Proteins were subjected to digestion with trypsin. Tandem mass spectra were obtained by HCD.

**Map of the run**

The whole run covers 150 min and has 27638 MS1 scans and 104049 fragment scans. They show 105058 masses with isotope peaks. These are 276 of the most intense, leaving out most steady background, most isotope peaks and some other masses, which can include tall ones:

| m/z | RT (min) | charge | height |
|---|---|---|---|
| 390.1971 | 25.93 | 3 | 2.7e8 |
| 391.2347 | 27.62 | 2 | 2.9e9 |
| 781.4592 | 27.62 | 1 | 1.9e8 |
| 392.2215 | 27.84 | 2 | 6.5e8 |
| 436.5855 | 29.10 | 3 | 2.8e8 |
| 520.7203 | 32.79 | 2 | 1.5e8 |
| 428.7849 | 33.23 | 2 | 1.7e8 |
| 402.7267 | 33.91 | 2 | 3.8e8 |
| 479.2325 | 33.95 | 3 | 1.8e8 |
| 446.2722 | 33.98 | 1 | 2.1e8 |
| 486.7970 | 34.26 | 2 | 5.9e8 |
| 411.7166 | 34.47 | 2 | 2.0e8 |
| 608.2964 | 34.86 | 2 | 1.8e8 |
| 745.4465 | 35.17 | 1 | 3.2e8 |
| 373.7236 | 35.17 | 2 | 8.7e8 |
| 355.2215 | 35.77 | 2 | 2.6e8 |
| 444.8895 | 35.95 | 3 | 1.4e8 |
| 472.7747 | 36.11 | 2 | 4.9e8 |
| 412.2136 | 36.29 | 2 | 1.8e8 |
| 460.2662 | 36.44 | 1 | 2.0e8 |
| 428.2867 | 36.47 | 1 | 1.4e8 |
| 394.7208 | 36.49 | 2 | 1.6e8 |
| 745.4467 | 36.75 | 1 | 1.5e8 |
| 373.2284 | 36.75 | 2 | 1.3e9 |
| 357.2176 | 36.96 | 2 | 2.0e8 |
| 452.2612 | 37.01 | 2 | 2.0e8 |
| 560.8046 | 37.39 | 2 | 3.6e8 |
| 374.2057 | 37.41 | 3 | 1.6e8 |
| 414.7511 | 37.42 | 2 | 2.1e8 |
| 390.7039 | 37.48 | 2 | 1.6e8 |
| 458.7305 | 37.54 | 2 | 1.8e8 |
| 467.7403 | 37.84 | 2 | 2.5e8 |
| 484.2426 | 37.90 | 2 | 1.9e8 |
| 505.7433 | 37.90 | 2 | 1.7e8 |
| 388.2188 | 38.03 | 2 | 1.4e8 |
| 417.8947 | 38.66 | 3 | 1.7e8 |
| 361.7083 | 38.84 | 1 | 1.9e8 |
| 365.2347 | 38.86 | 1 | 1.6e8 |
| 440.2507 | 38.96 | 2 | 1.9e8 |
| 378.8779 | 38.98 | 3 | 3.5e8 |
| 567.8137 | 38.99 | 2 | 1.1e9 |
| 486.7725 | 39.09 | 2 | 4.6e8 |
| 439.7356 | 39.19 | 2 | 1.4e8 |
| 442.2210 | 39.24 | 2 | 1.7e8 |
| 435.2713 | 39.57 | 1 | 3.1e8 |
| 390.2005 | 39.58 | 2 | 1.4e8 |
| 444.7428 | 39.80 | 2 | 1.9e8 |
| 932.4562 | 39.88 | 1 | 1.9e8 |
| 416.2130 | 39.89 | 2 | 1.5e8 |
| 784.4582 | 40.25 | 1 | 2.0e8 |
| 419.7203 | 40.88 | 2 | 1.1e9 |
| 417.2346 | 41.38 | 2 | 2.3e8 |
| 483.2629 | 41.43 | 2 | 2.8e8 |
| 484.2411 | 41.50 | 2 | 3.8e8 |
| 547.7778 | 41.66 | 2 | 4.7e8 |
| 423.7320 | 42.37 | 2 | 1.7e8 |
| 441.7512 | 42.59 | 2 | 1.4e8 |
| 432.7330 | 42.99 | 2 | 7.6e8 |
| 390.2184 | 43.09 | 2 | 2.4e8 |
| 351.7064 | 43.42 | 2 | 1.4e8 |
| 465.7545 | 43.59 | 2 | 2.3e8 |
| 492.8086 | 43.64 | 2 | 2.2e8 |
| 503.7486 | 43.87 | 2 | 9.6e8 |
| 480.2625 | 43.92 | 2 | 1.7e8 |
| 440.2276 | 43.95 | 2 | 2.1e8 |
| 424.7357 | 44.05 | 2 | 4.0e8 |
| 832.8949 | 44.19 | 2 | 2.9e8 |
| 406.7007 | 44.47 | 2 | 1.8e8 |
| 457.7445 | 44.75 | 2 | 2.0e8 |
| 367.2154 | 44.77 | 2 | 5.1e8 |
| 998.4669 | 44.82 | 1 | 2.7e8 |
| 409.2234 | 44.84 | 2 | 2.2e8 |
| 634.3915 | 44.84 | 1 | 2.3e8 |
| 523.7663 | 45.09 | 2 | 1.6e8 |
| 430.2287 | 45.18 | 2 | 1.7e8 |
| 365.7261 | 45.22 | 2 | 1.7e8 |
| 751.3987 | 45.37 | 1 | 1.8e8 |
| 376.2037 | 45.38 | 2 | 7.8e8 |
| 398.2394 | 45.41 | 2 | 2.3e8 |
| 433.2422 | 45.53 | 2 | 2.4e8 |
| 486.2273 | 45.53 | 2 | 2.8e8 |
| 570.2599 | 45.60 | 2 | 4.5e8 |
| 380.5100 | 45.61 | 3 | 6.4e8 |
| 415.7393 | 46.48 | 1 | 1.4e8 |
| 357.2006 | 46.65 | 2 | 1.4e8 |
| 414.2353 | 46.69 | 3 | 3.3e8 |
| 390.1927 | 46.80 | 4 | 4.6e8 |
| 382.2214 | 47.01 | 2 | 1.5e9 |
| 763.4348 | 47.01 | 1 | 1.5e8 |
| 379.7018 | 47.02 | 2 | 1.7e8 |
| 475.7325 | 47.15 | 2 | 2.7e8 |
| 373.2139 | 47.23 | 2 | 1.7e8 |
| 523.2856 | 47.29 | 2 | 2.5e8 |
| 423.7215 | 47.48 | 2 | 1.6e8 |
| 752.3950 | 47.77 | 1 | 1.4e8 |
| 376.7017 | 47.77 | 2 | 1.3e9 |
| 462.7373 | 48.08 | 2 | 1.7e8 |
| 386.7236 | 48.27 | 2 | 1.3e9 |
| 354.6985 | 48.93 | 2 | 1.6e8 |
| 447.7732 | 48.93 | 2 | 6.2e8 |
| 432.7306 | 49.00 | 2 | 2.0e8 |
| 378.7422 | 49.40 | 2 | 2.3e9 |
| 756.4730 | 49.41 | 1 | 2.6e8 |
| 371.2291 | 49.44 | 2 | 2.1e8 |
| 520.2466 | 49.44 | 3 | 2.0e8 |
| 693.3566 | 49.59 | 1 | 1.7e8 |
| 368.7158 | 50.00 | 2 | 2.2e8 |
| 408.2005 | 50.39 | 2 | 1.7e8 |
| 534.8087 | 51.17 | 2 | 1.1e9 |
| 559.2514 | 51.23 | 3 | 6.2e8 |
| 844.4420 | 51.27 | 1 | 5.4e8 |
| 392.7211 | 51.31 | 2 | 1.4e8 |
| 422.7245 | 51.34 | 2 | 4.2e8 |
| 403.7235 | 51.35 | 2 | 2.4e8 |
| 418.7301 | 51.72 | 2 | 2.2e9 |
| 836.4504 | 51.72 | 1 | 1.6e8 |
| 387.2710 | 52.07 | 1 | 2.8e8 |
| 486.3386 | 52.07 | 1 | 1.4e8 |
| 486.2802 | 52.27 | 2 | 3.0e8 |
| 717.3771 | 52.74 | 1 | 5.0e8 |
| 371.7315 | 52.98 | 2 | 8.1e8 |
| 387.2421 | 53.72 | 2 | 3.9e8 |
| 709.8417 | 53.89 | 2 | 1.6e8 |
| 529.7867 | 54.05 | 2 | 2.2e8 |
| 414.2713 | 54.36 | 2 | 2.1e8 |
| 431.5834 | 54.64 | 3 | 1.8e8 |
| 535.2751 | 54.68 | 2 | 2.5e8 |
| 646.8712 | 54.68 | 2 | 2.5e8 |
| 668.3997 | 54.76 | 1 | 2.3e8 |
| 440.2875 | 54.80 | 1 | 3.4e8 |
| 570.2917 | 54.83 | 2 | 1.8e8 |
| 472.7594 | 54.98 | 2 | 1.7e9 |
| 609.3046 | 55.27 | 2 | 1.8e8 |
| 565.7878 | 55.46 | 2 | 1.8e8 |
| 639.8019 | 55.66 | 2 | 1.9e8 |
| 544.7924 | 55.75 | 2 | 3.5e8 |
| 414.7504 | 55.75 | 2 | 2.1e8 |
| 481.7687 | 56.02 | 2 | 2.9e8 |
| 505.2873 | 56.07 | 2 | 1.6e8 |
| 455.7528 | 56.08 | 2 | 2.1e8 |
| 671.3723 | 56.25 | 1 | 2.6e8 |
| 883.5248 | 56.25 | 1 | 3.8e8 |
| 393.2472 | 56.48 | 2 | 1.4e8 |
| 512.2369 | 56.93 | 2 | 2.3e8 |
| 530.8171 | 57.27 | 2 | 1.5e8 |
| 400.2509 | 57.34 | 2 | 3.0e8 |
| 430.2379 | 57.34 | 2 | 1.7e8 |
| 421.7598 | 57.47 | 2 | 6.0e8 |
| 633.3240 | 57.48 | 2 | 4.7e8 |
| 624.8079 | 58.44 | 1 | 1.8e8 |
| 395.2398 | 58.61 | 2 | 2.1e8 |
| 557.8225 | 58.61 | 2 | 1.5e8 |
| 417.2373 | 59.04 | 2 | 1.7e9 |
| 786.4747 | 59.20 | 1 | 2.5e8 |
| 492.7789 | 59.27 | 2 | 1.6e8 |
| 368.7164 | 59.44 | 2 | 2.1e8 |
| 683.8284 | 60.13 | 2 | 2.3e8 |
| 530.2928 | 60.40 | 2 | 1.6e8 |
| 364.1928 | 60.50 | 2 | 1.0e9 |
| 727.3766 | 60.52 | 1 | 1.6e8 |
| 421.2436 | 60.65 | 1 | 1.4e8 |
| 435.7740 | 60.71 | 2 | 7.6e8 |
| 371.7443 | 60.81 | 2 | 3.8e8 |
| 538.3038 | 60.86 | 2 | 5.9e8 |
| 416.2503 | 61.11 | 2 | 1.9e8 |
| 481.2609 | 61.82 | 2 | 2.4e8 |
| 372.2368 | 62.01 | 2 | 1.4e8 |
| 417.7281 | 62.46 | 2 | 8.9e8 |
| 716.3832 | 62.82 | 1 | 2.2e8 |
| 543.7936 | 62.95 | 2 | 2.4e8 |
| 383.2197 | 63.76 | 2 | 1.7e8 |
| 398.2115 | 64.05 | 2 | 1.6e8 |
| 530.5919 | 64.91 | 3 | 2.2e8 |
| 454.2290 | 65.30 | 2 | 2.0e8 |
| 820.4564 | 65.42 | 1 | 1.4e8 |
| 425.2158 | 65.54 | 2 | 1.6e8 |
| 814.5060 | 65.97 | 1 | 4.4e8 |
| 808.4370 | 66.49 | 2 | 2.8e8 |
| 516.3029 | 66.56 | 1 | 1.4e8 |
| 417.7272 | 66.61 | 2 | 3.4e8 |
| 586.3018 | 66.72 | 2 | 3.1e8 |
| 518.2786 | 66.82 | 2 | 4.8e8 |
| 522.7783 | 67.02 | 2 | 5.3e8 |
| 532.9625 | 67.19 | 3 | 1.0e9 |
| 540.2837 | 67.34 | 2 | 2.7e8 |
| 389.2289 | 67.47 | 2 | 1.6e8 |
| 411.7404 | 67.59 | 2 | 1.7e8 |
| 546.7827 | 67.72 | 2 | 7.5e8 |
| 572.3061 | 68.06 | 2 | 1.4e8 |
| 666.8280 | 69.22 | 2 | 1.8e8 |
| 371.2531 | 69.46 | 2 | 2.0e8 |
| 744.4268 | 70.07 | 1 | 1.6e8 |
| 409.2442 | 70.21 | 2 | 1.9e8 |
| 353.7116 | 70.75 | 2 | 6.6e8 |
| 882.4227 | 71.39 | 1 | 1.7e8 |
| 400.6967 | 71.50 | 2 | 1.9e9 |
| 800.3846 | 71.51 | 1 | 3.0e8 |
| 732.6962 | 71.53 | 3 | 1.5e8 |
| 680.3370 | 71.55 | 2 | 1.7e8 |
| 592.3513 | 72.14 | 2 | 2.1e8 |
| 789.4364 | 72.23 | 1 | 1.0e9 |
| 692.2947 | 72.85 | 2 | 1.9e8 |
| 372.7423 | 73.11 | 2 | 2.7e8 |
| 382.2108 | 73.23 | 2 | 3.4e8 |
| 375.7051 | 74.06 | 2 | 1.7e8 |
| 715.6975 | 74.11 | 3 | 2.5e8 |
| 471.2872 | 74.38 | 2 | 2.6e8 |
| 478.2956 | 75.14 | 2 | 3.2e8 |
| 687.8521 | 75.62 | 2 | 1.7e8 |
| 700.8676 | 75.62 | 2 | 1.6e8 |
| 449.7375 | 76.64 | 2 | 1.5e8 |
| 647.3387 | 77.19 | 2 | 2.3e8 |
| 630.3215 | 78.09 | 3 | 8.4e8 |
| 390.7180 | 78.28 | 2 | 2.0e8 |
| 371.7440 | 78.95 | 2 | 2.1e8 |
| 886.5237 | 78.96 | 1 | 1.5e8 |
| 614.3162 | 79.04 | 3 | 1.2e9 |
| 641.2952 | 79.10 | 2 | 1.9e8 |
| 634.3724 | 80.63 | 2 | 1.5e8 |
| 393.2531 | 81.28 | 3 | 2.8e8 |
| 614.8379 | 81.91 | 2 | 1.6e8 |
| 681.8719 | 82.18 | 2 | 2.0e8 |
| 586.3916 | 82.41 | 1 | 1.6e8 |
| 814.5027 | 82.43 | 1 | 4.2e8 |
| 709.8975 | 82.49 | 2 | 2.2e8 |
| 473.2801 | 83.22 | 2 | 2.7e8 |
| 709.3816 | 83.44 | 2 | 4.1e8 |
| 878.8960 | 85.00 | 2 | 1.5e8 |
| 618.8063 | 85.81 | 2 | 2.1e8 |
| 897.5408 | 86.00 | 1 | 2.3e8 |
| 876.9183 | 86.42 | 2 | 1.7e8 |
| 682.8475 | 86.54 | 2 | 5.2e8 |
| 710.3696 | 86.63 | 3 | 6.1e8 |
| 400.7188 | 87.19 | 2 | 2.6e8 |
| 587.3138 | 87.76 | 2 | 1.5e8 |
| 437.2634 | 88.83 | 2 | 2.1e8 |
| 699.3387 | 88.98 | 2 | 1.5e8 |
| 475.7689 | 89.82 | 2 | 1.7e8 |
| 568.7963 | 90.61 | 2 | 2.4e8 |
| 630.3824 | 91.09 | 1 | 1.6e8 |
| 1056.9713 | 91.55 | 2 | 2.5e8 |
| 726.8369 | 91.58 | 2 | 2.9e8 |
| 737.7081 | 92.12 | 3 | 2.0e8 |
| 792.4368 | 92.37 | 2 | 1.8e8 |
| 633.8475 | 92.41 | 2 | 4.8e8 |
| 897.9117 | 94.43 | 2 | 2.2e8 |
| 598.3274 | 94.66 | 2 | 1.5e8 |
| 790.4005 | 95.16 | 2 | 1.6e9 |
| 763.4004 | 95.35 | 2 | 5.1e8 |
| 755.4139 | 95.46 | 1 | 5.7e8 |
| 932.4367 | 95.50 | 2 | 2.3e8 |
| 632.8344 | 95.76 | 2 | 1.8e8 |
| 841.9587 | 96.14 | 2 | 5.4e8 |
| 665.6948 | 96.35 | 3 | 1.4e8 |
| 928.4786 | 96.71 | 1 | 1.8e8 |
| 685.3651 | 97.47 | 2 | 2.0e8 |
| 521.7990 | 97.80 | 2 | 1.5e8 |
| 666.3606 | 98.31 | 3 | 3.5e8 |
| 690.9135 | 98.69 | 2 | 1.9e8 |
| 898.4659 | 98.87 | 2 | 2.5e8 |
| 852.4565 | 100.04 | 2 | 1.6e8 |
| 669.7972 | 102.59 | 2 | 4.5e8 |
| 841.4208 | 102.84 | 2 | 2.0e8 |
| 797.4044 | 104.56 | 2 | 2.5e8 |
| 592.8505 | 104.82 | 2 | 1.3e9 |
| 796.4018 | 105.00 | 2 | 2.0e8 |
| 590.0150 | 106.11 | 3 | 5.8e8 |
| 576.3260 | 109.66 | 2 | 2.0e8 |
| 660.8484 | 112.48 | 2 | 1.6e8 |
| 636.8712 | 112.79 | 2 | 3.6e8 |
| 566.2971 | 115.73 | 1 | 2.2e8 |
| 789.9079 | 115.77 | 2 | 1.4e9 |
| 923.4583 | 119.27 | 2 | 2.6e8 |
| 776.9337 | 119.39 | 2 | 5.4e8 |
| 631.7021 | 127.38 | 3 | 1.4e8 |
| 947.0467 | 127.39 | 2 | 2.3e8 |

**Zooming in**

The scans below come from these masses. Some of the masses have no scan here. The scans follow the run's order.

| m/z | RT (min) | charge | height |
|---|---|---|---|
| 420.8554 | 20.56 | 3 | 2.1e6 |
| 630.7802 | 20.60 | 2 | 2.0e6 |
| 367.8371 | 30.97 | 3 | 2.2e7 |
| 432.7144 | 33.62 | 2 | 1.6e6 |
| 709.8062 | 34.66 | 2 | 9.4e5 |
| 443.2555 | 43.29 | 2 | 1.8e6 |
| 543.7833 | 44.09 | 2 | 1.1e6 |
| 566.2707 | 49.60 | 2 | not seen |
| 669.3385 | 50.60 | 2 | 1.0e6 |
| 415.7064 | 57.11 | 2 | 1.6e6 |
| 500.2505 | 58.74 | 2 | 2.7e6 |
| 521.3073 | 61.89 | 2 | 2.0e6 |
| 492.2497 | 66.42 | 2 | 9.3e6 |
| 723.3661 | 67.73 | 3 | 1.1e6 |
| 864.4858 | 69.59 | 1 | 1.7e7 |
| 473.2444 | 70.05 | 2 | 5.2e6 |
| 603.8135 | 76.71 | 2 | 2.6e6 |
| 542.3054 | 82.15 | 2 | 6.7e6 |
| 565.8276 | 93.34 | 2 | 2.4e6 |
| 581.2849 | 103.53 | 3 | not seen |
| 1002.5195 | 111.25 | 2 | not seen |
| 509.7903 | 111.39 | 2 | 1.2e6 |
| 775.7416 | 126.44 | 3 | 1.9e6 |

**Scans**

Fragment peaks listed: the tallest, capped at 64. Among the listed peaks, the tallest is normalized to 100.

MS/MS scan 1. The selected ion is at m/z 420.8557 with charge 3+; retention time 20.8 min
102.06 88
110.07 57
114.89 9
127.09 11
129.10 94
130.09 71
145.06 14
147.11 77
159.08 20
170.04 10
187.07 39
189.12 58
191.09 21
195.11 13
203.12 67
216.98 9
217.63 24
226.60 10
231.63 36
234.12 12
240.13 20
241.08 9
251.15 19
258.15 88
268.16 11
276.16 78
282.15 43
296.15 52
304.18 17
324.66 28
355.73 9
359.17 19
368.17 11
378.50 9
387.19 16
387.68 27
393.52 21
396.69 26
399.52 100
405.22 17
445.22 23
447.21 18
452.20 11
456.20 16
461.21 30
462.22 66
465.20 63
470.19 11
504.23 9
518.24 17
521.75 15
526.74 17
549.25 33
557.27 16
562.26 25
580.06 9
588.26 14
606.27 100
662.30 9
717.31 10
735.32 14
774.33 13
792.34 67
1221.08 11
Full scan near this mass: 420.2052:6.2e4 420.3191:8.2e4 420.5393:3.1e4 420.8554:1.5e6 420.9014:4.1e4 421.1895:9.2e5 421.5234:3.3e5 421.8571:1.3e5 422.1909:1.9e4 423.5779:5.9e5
Best hit: M(+15.99)ALHGEGSGEEK
Posterior probability: 99%
Also possible: none found
Identified fragments:
* 102.06 = E immonium
* 110.07 = H immonium
* 129.10 = y1-H2O
* 130.09 = y1-NH3
* 145.06 = GS internal
* 147.11 = y1
* 159.08 = GE-CO internal
* 187.07 = GE internal
* 191.09 = a2
* 251.15 = LH internal
* 258.15 = y2-H2O
* 268.16 = b3-CH4SO
* 276.16 = y2
* 387.19 = y3-H2O
* 399.52 = precursor-CH4SO(3+)
* 405.22 = b4-CH4SO
* 456.20 = y9-H2O(2+)
* 462.22 = y4
* 465.20 = y9(2+)
* 521.75 = y10(2+)
* 549.25 = y5
* 557.27 = y11(2+)
* 588.26 = y6-H2O
* 606.27 = y6
* 735.32 = y7
* 774.33 = y8-H2O
* 792.34 = y8

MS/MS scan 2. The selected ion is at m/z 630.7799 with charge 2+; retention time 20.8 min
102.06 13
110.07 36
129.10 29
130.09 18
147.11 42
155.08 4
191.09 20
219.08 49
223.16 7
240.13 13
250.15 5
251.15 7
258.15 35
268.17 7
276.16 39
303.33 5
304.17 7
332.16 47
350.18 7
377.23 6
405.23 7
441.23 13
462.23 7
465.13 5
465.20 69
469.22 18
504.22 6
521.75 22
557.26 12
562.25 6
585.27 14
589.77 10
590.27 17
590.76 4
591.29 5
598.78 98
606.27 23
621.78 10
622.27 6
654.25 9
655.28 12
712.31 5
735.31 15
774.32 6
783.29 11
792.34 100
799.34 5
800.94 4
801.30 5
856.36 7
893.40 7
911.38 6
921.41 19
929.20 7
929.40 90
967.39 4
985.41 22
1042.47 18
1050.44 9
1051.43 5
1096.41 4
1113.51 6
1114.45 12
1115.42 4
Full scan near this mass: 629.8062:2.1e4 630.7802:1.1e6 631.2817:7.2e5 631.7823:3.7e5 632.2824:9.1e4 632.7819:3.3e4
Same neutral mass as scan 1, in a different charge state and at about the same time. Recurring here: that scan's y2, y4, y6, y7, y8, y9(2+), y10(2+) and y11(2+).
Best hit: M(+15.99)ALHGEGSGEEK
Posterior probability: 99%
Also possible: none found
Identified fragments:
* 102.06 = E immonium
* 110.07 = H immonium
* 129.10 = y1-H2O
* 130.09 = y1-NH3
* 147.11 = y1
* 155.08 = b2-CH4SO
* 191.09 = a2
* 219.08 = b2
* 223.16 = LH-CO internal
* 251.15 = LH internal
* 258.15 = y2-H2O
* 268.17 = b3-CH4SO
* 276.16 = y2
* 304.17 = a3
* 332.16 = b3
* 441.23 = a4
* 462.23 = y4
* 465.20 = y9(2+)
* 469.22 = b4
* 521.75 = y10(2+)
* 557.26 = y11(2+)
* 591.29 = b6-CH4SO
* 598.78 = precursor-CH4SO(2+)
* 606.27 = y6
* 621.78 = precursor-H2O(2+)
* 622.27 = precursor-NH3(2+)
* 655.28 = b6
* 712.31 = b7
* 735.31 = y7
* 792.34 = y8
* 799.34 = b8
* 856.36 = b9
* 911.38 = y9-H2O
* 921.41 = b10-CH4SO
* 929.40 = y9
* 967.39 = b10-H2O
* 985.41 = b10
* 1042.47 = y10
* 1050.44 = b11-CH4SO
* 1113.51 = y11
* 1114.45 = b11

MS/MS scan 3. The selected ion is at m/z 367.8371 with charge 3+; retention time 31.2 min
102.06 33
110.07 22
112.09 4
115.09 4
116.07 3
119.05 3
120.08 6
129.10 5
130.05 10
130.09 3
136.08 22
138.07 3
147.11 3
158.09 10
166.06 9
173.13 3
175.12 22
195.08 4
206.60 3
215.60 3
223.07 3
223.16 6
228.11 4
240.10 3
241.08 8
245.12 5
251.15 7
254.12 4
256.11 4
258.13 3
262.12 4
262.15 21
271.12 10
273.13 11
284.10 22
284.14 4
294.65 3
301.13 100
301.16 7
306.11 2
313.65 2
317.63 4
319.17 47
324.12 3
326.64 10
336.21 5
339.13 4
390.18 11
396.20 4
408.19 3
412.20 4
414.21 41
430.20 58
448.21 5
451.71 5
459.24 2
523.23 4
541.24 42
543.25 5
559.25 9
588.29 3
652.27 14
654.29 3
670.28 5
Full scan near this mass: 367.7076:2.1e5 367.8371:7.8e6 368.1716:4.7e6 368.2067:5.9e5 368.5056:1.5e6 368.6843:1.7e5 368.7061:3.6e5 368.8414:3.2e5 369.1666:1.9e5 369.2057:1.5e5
Best hit: (-17.03)-QGWTTPEGSR
Posterior probability: 99%
Also possible: none found
Identified fragments:
* 102.06 = E immonium
* 112.09 = R-NH3 immonium
* 158.09 = y1-NH3
* 175.12 = y1
* 215.60 = y4-H2O(2+)
* 245.12 = y2-NH3
* 262.15 = y2
* 273.13 = y5(2+)
* 301.16 = y3-H2O
* 319.17 = y3
* 430.20 = y4-H2O
* 448.21 = y4
* 654.29 = b6

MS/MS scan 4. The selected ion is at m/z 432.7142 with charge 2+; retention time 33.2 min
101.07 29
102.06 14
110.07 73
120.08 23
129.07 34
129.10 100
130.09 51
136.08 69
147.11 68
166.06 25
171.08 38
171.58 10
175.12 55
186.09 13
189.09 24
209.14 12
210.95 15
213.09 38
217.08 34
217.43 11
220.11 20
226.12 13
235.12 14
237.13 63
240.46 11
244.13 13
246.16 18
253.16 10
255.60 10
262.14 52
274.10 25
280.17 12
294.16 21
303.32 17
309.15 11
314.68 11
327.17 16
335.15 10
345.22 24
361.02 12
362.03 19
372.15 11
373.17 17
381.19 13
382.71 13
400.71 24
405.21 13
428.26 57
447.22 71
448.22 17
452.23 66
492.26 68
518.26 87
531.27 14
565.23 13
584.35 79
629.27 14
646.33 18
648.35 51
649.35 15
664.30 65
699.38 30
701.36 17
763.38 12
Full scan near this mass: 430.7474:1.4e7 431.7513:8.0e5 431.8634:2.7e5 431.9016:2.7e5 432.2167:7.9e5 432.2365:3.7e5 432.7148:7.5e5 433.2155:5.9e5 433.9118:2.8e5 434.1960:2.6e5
Best hit: TDGVM(+15.99)VAR
Posterior probability: 99%
Also possible: none found
Identified fragments:
* 175.12 = y1
* 189.09 = a2
* 217.08 = b2
* 246.16 = y2
* 274.10 = b3
* 345.22 = y3
* 373.17 = b4
* 428.26 = y4-CH4SO
* 492.26 = y4
* 584.35 = y6-CH4SO
* 648.35 = y6
* 699.38 = y7-CH4SO
* 763.38 = y7

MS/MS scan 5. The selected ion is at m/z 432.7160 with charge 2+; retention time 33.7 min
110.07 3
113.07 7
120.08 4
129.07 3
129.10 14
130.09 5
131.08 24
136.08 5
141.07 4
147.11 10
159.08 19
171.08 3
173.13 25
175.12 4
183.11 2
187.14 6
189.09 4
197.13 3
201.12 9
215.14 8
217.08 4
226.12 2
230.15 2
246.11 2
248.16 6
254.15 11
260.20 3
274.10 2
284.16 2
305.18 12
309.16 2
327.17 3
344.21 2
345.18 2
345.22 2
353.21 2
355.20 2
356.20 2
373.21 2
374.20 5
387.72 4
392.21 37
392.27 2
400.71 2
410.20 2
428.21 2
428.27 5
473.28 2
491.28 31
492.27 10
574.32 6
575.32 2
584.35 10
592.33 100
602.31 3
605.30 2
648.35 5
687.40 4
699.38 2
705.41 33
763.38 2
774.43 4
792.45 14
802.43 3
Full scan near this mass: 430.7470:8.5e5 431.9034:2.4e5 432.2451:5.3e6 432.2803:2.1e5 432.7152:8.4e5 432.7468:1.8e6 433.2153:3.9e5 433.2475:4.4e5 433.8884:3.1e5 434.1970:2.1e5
Same precursor as scan 4. Shared peaks include that scan's b2, b3, y1, y3, y4, y6 and y7.
Best hit: TDGVM(+15.99)VAR
Posterior probability: 80%
Also possible: other, probability 20%
Identified fragments:
* 175.12 = y1
* 189.09 = a2
* 217.08 = b2
* 246.11 = a3
* 274.10 = b3
* 345.22 = y3
* 492.27 = y4
* 584.35 = y6-CH4SO
* 648.35 = y6
* 699.38 = y7-CH4SO
* 763.38 = y7

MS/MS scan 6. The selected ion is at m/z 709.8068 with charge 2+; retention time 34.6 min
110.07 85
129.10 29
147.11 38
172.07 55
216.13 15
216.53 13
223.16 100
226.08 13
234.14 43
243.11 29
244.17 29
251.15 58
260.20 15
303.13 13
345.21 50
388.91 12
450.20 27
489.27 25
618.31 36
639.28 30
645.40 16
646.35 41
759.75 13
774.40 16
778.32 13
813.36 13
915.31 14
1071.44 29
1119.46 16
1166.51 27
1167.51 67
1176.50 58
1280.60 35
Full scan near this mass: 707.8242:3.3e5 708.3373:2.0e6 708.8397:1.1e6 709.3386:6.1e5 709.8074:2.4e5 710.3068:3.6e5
Best hit: NGAGDDDGVEGSTPK
Posterior probability: 99%
Also possible: none found
Identified fragments:
* 129.10 = y1-H2O
* 147.11 = y1
* 172.07 = b2
* 226.08 = b3-NH3
* 243.11 = b3
* 244.17 = y2
* 345.21 = y3
* 489.27 = y5
* 618.31 = y6
* 774.40 = y8
* 1176.50 = y12

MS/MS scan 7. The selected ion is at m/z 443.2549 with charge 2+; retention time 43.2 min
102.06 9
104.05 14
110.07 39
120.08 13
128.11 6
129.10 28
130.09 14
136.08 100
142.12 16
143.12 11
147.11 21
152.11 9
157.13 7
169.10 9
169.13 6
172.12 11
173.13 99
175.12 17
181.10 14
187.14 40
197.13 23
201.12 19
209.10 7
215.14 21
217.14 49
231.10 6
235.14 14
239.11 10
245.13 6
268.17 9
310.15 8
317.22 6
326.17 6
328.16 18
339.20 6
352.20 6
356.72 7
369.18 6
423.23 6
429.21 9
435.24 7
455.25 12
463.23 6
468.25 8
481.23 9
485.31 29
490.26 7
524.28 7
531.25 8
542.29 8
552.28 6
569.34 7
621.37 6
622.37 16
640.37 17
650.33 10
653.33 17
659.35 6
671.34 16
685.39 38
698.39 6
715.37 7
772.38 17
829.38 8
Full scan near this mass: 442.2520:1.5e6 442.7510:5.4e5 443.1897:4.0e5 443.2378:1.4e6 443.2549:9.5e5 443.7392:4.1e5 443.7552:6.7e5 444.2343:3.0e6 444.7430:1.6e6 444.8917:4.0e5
Best hit: SIAEPAVAK
Posterior probability: 95%
Also possible: none found
Identified fragments:
* 102.06 = E immonium
* 129.10 = y1-H2O
* 130.09 = y1-NH3
* 147.11 = y1
* 173.13 = a2
* 201.12 = b2
* 268.17 = PAV internal
* 317.22 = y3
* 339.20 = PAVA internal
* 369.18 = AEPA internal
* 485.31 = y5
* 685.39 = y7

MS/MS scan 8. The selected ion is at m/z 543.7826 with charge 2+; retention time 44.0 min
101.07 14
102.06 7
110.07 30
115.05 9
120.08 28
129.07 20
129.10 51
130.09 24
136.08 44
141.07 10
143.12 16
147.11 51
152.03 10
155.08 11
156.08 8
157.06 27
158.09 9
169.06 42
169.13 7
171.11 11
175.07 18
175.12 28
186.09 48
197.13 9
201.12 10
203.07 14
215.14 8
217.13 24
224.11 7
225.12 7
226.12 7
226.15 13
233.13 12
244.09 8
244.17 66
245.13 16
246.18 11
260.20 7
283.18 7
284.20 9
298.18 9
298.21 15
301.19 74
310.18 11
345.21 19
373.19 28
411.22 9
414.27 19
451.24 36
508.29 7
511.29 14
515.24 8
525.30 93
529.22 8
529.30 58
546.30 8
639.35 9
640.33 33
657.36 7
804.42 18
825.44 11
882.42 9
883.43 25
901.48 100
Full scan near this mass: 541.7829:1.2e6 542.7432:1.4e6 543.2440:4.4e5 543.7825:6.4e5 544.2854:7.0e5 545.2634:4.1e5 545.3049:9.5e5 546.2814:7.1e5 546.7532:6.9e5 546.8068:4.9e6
Best hit: GQPFQPSPTK
Posterior probability: 95%
Also possible: none found
Identified fragments:
* 101.07 = Q immonium
* 120.08 = F immonium
* 129.10 = y1-H2O
* 130.09 = y1-NH3
* 147.11 = y1
* 158.09 = a2
* 169.06 = b2-NH3
* 186.09 = b2
* 345.21 = y3
* 373.19 = QPF internal
* 451.24 = y8(2+)
* 511.29 = y5-H2O
* 529.30 = y5
* 639.35 = y6-H2O
* 640.33 = y6-NH3
* 657.36 = y6
* 804.42 = y7
* 901.48 = y8

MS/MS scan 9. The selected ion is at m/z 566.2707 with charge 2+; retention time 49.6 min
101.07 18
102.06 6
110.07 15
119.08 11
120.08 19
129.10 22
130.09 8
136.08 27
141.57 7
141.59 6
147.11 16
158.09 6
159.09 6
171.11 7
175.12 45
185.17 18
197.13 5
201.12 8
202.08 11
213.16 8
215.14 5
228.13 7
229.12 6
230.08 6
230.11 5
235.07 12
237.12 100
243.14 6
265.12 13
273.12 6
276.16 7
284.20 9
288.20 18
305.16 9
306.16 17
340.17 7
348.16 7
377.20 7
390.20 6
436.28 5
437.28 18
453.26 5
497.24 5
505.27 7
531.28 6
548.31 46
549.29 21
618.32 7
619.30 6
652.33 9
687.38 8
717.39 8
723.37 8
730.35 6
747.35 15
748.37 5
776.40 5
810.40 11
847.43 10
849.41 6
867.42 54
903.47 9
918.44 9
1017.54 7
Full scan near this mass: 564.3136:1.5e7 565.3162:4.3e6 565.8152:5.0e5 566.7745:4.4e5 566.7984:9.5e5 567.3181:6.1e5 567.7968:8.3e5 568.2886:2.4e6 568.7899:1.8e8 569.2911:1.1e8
Best hit: TYGSAFGATEK
Posterior probability: 99%
Also possible: none found
Identified fragments:
* 102.06 = E immonium
* 120.08 = F immonium
* 129.10 = y1-H2O
* 130.09 = y1-NH3
* 136.08 = Y immonium
* 147.11 = y1
* 230.11 = GAT internal
* 237.12 = a2
* 265.12 = b2
* 276.16 = y2
* 377.20 = y3
* 505.27 = y5
* 652.33 = y6
* 723.37 = y7
* 810.40 = y8
* 849.41 = y9-H2O
* 867.42 = y9

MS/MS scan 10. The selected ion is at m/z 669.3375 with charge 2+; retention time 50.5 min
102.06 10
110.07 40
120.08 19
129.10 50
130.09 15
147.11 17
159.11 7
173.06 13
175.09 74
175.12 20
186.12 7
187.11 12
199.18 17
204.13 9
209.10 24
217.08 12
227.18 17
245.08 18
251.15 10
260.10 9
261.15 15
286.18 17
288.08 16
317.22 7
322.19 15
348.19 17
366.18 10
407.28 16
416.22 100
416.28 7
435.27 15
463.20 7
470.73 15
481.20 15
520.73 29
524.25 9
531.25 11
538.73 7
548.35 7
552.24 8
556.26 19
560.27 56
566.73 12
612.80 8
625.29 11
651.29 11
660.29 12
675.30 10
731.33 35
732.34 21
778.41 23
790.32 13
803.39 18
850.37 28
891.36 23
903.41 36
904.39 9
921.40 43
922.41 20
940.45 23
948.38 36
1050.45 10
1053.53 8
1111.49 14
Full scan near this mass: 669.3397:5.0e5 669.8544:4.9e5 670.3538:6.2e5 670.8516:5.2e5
Best hit: ILAHLDDPDSNK
Posterior probability: 99%
Also possible: none found
Identified fragments:
* 110.07 = H immonium
* 129.10 = y1-H2O
* 130.09 = y1-NH3
* 147.11 = y1
* 199.18 = a2
* 227.18 = b2
* 261.15 = y2
* 322.19 = LAH internal
* 348.19 = y3
* 407.28 = a4
* 435.27 = b4
* 481.20 = HLDD internal
* 520.73 = y9(2+)
* 548.35 = b5
* 556.26 = y10(2+)
* 560.27 = y5
* 612.80 = y11(2+)
* 675.30 = y6
* 778.41 = b7
* 790.32 = y7
* 903.41 = y8
* 1111.49 = y10

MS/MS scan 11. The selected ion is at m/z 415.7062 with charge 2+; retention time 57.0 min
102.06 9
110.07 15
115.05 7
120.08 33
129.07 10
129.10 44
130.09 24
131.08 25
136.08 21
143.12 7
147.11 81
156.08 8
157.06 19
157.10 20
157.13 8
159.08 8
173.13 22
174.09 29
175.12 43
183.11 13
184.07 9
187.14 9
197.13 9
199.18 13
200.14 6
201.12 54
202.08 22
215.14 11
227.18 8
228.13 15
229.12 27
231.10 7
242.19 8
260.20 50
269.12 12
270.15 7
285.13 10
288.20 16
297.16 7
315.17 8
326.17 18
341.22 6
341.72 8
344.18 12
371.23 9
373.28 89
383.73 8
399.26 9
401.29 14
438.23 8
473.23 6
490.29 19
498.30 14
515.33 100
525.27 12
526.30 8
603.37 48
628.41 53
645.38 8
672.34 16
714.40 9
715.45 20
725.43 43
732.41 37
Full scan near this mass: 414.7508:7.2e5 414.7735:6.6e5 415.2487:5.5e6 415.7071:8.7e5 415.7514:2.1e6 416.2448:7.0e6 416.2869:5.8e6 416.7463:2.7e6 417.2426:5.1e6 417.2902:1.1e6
Best hit: SAFSFGSK
Posterior probability: 70%
Also possible: other, probability 30%
Identified fragments:
* 120.08 = F immonium
* 129.10 = y1-H2O
* 130.09 = y1-NH3
* 131.08 = a2
* 147.11 = y1
* 159.08 = b2
* 438.23 = y4
* 525.27 = y5
* 672.34 = y6

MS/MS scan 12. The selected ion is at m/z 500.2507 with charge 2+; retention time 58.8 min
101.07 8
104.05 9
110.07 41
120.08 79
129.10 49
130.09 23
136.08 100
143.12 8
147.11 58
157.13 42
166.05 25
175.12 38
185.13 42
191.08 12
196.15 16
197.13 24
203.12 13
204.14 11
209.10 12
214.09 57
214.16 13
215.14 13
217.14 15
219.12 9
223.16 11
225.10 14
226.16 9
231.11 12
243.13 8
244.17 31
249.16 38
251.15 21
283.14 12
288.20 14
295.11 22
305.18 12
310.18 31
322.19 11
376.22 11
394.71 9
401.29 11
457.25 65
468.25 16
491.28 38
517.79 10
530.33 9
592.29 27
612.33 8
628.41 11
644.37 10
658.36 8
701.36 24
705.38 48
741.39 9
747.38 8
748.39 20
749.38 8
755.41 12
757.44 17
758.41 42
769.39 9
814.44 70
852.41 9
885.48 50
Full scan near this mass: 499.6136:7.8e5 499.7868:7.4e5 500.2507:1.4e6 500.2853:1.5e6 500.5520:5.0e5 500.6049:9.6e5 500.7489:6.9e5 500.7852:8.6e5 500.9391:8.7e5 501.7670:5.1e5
Best hit: FM(+15.99)ITDATGK
Posterior probability: 90%
Also possible: none found
Identified fragments:
* 104.05 = M immonium
* 120.08 = F immonium
* 129.10 = y1-H2O
* 130.09 = y1-NH3
* 147.11 = y1
* 204.14 = y2
* 231.11 = b2-CH4SO
* 295.11 = b2
* 305.18 = y3
* 376.22 = y4
* 468.25 = precursor-CH4SO(2+)
* 592.29 = y6
* 705.38 = y7
* 852.41 = y8

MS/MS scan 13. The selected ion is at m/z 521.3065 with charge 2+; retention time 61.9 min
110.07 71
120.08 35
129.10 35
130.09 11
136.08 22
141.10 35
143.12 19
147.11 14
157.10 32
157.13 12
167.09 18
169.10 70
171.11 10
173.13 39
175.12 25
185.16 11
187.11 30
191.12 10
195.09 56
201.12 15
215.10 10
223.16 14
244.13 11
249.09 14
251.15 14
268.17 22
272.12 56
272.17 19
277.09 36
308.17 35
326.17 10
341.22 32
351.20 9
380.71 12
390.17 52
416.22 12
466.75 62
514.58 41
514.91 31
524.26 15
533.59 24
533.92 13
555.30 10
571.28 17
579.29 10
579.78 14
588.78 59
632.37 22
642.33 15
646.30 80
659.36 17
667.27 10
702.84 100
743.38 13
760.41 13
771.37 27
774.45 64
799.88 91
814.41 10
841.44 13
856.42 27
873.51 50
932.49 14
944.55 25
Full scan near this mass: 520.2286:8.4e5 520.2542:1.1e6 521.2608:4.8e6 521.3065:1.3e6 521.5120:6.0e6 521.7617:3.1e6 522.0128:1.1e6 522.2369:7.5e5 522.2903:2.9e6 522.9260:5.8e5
Best hit: PAVAASVSALR
Posterior probability: 99%
Also possible: none found
Identified fragments:
* 141.10 = a2
* 169.10 = b2
* 175.12 = y1
* 268.17 = b3
* 632.37 = y6
* 774.45 = y8
* 873.51 = y9
* 944.55 = y10

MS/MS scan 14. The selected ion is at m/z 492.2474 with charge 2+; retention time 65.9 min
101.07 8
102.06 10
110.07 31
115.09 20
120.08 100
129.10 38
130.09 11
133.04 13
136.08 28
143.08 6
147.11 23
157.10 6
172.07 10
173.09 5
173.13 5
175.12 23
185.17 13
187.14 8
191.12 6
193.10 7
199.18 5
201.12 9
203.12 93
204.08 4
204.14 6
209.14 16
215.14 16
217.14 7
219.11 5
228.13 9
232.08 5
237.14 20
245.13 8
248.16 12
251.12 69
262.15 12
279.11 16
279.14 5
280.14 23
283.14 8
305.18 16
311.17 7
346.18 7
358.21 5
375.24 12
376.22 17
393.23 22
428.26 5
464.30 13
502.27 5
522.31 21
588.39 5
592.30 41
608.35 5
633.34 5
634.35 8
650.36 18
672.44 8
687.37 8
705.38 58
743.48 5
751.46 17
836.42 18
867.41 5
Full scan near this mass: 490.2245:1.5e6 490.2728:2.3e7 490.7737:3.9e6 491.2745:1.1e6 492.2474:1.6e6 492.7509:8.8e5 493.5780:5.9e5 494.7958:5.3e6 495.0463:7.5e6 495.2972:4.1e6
Compared with scan 12, this peptide measures about 16.01 Da lighter. Shared peaks include scan 12's y1, y2, y3, y4, y6 and y7. Moved by the same mass: that scan's y8 to 836.42.
Best hit: FMITDATGK
Posterior probability: 99%
Also possible: none found
Identified fragments:
* 120.08 = F immonium
* 129.10 = y1-H2O
* 130.09 = y1-NH3
* 147.11 = y1
* 204.14 = y2
* 251.12 = a2
* 305.18 = y3
* 346.18 = MIT internal
* 358.21 = y4-H2O
* 376.22 = y4
* 592.30 = y6
* 687.37 = y7-H2O
* 705.38 = y7
* 836.42 = y8

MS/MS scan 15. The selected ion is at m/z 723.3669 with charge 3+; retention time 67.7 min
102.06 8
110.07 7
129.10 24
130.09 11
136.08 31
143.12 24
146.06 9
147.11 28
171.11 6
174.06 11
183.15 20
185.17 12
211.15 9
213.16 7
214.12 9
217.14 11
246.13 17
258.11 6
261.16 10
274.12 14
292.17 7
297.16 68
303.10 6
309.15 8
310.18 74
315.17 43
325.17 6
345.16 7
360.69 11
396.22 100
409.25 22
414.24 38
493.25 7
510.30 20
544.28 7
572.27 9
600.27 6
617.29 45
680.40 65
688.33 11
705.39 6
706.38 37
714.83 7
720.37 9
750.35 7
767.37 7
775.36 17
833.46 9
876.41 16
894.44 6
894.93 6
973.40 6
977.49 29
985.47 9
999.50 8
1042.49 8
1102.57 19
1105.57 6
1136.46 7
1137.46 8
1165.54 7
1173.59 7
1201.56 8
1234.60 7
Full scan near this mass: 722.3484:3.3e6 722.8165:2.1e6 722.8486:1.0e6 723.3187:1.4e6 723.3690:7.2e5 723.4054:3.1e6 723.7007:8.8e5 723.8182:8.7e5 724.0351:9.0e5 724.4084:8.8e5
Best hit: GIPITAEHAISTTTSAPSGDNK
Posterior probability: 90%
Also possible: none found
Identified fragments:
* 102.06 = E immonium
* 110.07 = H immonium
* 129.10 = y1-H2O
* 130.09 = y1-NH3
* 143.12 = a2
* 147.11 = y1
* 171.11 = b2
* 261.16 = y2
* 309.15 = y6(2+)
* 617.29 = y6
* 688.33 = y7
* 775.36 = y8
* 876.41 = y9
* 894.44 = y18(2+)
* 999.50 = y20(2+)
* 1165.54 = y12

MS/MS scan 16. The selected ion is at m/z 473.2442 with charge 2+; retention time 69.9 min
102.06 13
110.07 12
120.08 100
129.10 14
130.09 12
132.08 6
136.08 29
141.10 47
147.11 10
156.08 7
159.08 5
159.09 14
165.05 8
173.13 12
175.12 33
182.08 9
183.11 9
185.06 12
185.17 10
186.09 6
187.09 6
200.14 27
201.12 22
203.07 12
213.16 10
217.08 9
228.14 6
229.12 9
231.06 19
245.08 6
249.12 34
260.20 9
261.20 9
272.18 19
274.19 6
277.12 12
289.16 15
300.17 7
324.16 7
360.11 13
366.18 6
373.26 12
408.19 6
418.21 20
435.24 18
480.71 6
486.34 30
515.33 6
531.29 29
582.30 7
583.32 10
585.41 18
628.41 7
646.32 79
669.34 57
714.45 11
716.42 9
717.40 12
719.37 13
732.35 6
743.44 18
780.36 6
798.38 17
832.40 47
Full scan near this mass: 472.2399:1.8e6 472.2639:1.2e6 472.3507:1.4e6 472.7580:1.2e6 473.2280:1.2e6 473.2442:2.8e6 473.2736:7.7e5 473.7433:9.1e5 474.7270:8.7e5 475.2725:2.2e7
Best hit: IWDIENR
Posterior probability: 99%
Also possible: none found
Identified fragments:
* 102.06 = E immonium
* 159.09 = W immonium
* 175.12 = y1
* 272.18 = a2
* 289.16 = y2
* 300.17 = b2
* 408.19 = y6-NH3(2+)
* 418.21 = y3
* 531.29 = y4
* 646.32 = y5
* 832.40 = y6

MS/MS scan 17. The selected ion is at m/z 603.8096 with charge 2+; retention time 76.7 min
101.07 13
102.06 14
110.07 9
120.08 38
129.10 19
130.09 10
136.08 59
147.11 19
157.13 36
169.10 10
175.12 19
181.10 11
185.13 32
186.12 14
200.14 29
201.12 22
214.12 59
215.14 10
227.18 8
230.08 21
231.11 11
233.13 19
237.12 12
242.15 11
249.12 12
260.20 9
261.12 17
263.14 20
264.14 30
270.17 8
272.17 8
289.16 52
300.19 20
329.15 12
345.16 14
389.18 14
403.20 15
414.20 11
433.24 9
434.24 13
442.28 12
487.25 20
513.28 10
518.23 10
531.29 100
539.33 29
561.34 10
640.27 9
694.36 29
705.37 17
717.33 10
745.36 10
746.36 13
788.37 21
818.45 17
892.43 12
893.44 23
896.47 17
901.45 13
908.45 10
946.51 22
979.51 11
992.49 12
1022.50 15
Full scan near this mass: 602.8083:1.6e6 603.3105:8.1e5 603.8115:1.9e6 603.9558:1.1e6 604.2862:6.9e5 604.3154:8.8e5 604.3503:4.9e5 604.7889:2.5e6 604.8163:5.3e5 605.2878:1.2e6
Best hit: LANDVYPPW(+3.99)K
Posterior probability: 90%
Also possible: none found
Identified fragments:
* 129.10 = y1-H2O
* 130.09 = y1-NH3
* 136.08 = Y immonium
* 147.11 = y1
* 157.13 = a2
* 185.13 = b2
* 329.15 = NDV internal
* 414.20 = b4
* 434.24 = y3
* 531.29 = y4
* 694.36 = y5
* 908.45 = y7
* 1022.50 = y8

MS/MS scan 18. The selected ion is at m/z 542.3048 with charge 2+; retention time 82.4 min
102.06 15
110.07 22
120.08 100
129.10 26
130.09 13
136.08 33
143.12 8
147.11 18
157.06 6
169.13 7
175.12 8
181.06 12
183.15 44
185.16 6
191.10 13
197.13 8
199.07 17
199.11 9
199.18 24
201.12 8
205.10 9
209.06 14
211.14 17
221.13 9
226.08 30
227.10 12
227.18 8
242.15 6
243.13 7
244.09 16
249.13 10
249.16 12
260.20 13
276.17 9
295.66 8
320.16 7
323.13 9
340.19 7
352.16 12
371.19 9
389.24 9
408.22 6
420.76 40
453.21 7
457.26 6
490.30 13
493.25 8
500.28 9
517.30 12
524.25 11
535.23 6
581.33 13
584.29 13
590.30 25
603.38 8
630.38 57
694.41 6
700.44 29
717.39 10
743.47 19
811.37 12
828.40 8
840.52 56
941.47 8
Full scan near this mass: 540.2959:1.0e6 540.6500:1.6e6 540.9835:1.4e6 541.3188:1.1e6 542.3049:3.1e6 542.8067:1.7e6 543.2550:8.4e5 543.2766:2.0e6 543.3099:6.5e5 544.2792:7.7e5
Best hit: ENPILQELK
Posterior probability: 99%
Also possible: none found
Identified fragments:
* 102.06 = a1
* 129.10 = y1-H2O
* 130.09 = y1-NH3
* 147.11 = y1
* 226.08 = b2-H2O
* 244.09 = b2
* 260.20 = y2
* 323.13 = b3-H2O
* 371.19 = LQE internal
* 389.24 = y3
* 420.76 = y7(2+)
* 517.30 = y4
* 581.33 = PILQE internal
* 630.38 = y5
* 694.41 = PILQEL internal
* 743.47 = y6
* 840.52 = y7

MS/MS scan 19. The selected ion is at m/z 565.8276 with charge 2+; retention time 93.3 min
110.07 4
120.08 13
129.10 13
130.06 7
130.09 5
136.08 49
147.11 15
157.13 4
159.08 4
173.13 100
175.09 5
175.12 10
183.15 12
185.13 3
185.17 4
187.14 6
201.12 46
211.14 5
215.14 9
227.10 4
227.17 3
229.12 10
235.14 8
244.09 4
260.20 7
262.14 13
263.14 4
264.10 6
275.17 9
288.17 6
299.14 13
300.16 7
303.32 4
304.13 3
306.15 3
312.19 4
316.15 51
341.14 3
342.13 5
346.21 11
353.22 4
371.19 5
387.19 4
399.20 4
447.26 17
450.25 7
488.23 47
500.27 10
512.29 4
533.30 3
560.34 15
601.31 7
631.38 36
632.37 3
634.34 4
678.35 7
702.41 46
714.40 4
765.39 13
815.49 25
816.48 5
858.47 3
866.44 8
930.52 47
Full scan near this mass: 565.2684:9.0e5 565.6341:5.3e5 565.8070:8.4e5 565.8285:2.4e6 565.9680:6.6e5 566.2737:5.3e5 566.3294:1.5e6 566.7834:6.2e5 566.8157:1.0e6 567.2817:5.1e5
Best hit: no reliable match

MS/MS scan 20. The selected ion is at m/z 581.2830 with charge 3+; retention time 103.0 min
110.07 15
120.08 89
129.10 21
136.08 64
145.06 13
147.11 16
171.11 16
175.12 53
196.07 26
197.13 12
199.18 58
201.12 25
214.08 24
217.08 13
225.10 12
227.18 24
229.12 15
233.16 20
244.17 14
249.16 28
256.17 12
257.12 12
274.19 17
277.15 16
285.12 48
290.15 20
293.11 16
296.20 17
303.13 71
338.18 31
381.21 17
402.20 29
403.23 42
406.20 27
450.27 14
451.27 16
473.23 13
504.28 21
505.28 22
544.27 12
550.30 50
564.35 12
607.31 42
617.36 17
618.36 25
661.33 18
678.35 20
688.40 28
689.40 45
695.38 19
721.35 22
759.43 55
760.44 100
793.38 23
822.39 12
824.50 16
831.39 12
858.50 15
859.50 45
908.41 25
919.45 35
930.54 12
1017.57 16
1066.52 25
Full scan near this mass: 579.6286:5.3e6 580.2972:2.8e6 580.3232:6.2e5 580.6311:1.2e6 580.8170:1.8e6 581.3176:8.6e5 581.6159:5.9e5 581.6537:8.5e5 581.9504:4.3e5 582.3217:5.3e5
Best hit: IYEVSELDDQFIDR
Posterior probability: 99%
Also possible: none found
Identified fragments:
* 120.08 = F immonium
* 136.08 = Y immonium
* 175.12 = y1
* 249.16 = a2
* 277.15 = b2
* 290.15 = y2
* 403.23 = y3
* 406.20 = b3
* 550.30 = y4
* 661.33 = y5-NH3
* 678.35 = y5
* 721.35 = b6
* 793.38 = y6
* 908.41 = y7

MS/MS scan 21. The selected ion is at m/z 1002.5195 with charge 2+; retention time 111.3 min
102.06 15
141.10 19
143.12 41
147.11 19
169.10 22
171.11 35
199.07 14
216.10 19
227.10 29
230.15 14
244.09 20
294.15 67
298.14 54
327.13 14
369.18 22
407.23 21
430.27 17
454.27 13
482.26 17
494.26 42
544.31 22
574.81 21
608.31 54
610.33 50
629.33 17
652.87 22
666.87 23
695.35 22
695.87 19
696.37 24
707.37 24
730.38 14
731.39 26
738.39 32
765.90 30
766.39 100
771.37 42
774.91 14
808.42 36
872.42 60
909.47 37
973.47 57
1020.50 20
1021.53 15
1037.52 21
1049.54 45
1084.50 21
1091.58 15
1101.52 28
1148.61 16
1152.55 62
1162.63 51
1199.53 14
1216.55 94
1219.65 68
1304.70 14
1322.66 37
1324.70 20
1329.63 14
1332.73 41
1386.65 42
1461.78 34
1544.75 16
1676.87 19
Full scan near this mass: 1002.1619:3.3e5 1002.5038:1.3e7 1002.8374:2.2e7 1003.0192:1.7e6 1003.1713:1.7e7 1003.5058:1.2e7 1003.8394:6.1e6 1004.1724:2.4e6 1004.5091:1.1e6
Best hit: TLSASGYTSTTNFLNLVSK
Posterior probability: 50%
Also possible: other, probability 50%
Identified fragments:
* 147.11 = y1
* 1324.70 = y12

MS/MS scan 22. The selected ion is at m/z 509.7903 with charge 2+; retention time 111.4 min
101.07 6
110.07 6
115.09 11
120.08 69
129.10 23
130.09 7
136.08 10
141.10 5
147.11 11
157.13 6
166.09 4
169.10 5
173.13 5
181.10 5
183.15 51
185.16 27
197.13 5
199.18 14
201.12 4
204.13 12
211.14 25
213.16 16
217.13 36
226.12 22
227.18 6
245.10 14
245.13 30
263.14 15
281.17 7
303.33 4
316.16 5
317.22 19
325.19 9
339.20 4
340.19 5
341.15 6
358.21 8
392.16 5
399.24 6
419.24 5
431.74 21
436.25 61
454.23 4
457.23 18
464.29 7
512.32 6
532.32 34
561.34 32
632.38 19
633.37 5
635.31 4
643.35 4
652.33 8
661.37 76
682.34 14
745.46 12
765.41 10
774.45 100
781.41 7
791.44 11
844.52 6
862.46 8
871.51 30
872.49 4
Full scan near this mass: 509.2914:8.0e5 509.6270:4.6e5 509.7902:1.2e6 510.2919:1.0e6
Best hit: FPLEIRPF
Posterior probability: 99%
Also possible: none found
Identified fragments:
* 120.08 = F immonium
* 166.09 = y1
* 183.15 = PL-CO internal
* 211.14 = PL internal
* 217.13 = a2
* 245.13 = b2
* 263.14 = y2
* 340.19 = PLE internal
* 358.21 = b3
* 399.24 = EIR internal
* 419.24 = y3
* 436.25 = y7(2+)
* 512.32 = LEIR internal
* 532.32 = y4
* 643.35 = y5-H2O
* 661.37 = y5
* 774.45 = y6
* 871.51 = y7

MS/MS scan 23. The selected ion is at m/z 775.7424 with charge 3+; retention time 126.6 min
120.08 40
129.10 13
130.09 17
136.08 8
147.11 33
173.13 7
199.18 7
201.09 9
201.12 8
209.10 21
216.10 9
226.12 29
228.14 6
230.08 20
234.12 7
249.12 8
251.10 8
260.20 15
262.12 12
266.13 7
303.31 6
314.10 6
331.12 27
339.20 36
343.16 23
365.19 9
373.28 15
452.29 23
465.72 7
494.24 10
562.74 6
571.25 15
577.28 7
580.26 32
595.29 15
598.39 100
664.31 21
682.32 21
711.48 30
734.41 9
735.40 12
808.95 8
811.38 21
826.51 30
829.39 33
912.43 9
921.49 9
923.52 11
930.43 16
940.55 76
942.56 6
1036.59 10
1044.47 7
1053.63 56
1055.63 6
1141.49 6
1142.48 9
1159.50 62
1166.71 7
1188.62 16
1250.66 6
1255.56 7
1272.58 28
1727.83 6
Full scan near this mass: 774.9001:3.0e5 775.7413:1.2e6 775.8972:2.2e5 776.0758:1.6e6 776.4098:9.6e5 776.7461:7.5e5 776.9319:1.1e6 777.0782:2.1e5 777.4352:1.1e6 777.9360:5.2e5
Best hit: AHGVETSFTNDLLNDLPQLIK
Posterior probability: 99%
Also possible: none found
Identified fragments:
* 120.08 = F immonium
* 129.10 = y1-H2O
* 130.09 = y1-NH3
* 147.11 = y1
* 209.10 = b2
* 216.10 = TN internal
* 226.12 = PQ internal
* 228.14 = LN internal
* 230.08 = ND internal
* 249.12 = FT internal
* 260.20 = y2
* 266.13 = b3
* 331.12 = TND internal
* 339.20 = LPQ internal
* 343.16 = NDL internal
* 365.19 = b4
* 373.28 = y3
* 452.29 = LPQL internal
* 465.72 = b9(2+)
* 494.24 = b5
* 571.25 = b11-H2O(2+)
* 577.28 = b6-H2O
* 580.26 = b11(2+)
* 595.29 = b6
* 598.39 = y5
* 664.31 = b7-H2O
* 682.32 = b7
* 711.48 = y6
* 811.38 = b8-H2O
* 826.51 = y7
* 829.39 = b8
* 912.43 = b9-H2O
* 923.52 = y8-NH3
* 930.43 = b9
* 940.55 = y8
* 1044.47 = b10
* 1053.63 = y9
* 1141.49 = b11-H2O
* 1142.48 = b11-NH3
* 1159.50 = b11
* 1166.71 = y10
* 1255.56 = b12-NH3
* 1272.58 = b12
* 1727.83 = b16

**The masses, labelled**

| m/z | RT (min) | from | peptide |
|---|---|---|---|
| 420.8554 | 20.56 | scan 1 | M(+15.99)ALHGEGSGEEK |
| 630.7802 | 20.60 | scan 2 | M(+15.99)ALHGEGSGEEK |
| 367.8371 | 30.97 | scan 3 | (-17.03)-QGWTTPEGSR |
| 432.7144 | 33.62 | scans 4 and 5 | TDGVM(+15.99)VAR |
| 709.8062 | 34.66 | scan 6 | NGAGDDDGVEGSTPK |
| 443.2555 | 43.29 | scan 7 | SIAEPAVAK |
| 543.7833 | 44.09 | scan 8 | GQPFQPSPTK |
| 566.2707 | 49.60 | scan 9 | TYGSAFGATEK |
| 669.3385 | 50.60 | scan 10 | ILAHLDDPDSNK |
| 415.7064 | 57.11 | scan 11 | SAFSFGSK (uncertain) |
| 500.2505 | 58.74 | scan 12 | FM(+15.99)ITDATGK |
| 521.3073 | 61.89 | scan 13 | PAVAASVSALR |
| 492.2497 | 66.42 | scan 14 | FMITDATGK |
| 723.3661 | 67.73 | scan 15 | GIPITAEHAISTTTSAPSGDNK |
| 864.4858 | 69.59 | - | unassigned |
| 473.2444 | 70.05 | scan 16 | IWDIENR |
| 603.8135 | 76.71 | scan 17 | LANDVYPPW(+3.99)K |
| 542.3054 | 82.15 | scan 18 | ENPILQELK |
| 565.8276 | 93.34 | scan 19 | unassigned |
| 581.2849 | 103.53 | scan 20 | IYEVSELDDQFIDR |
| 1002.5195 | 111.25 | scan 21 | TLSASGYTSTTNFLNLVSK (only a guess) |
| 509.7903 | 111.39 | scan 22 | FPLEIRPF |
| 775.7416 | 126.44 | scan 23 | AHGVETSFTNDLLNDLPQLIK |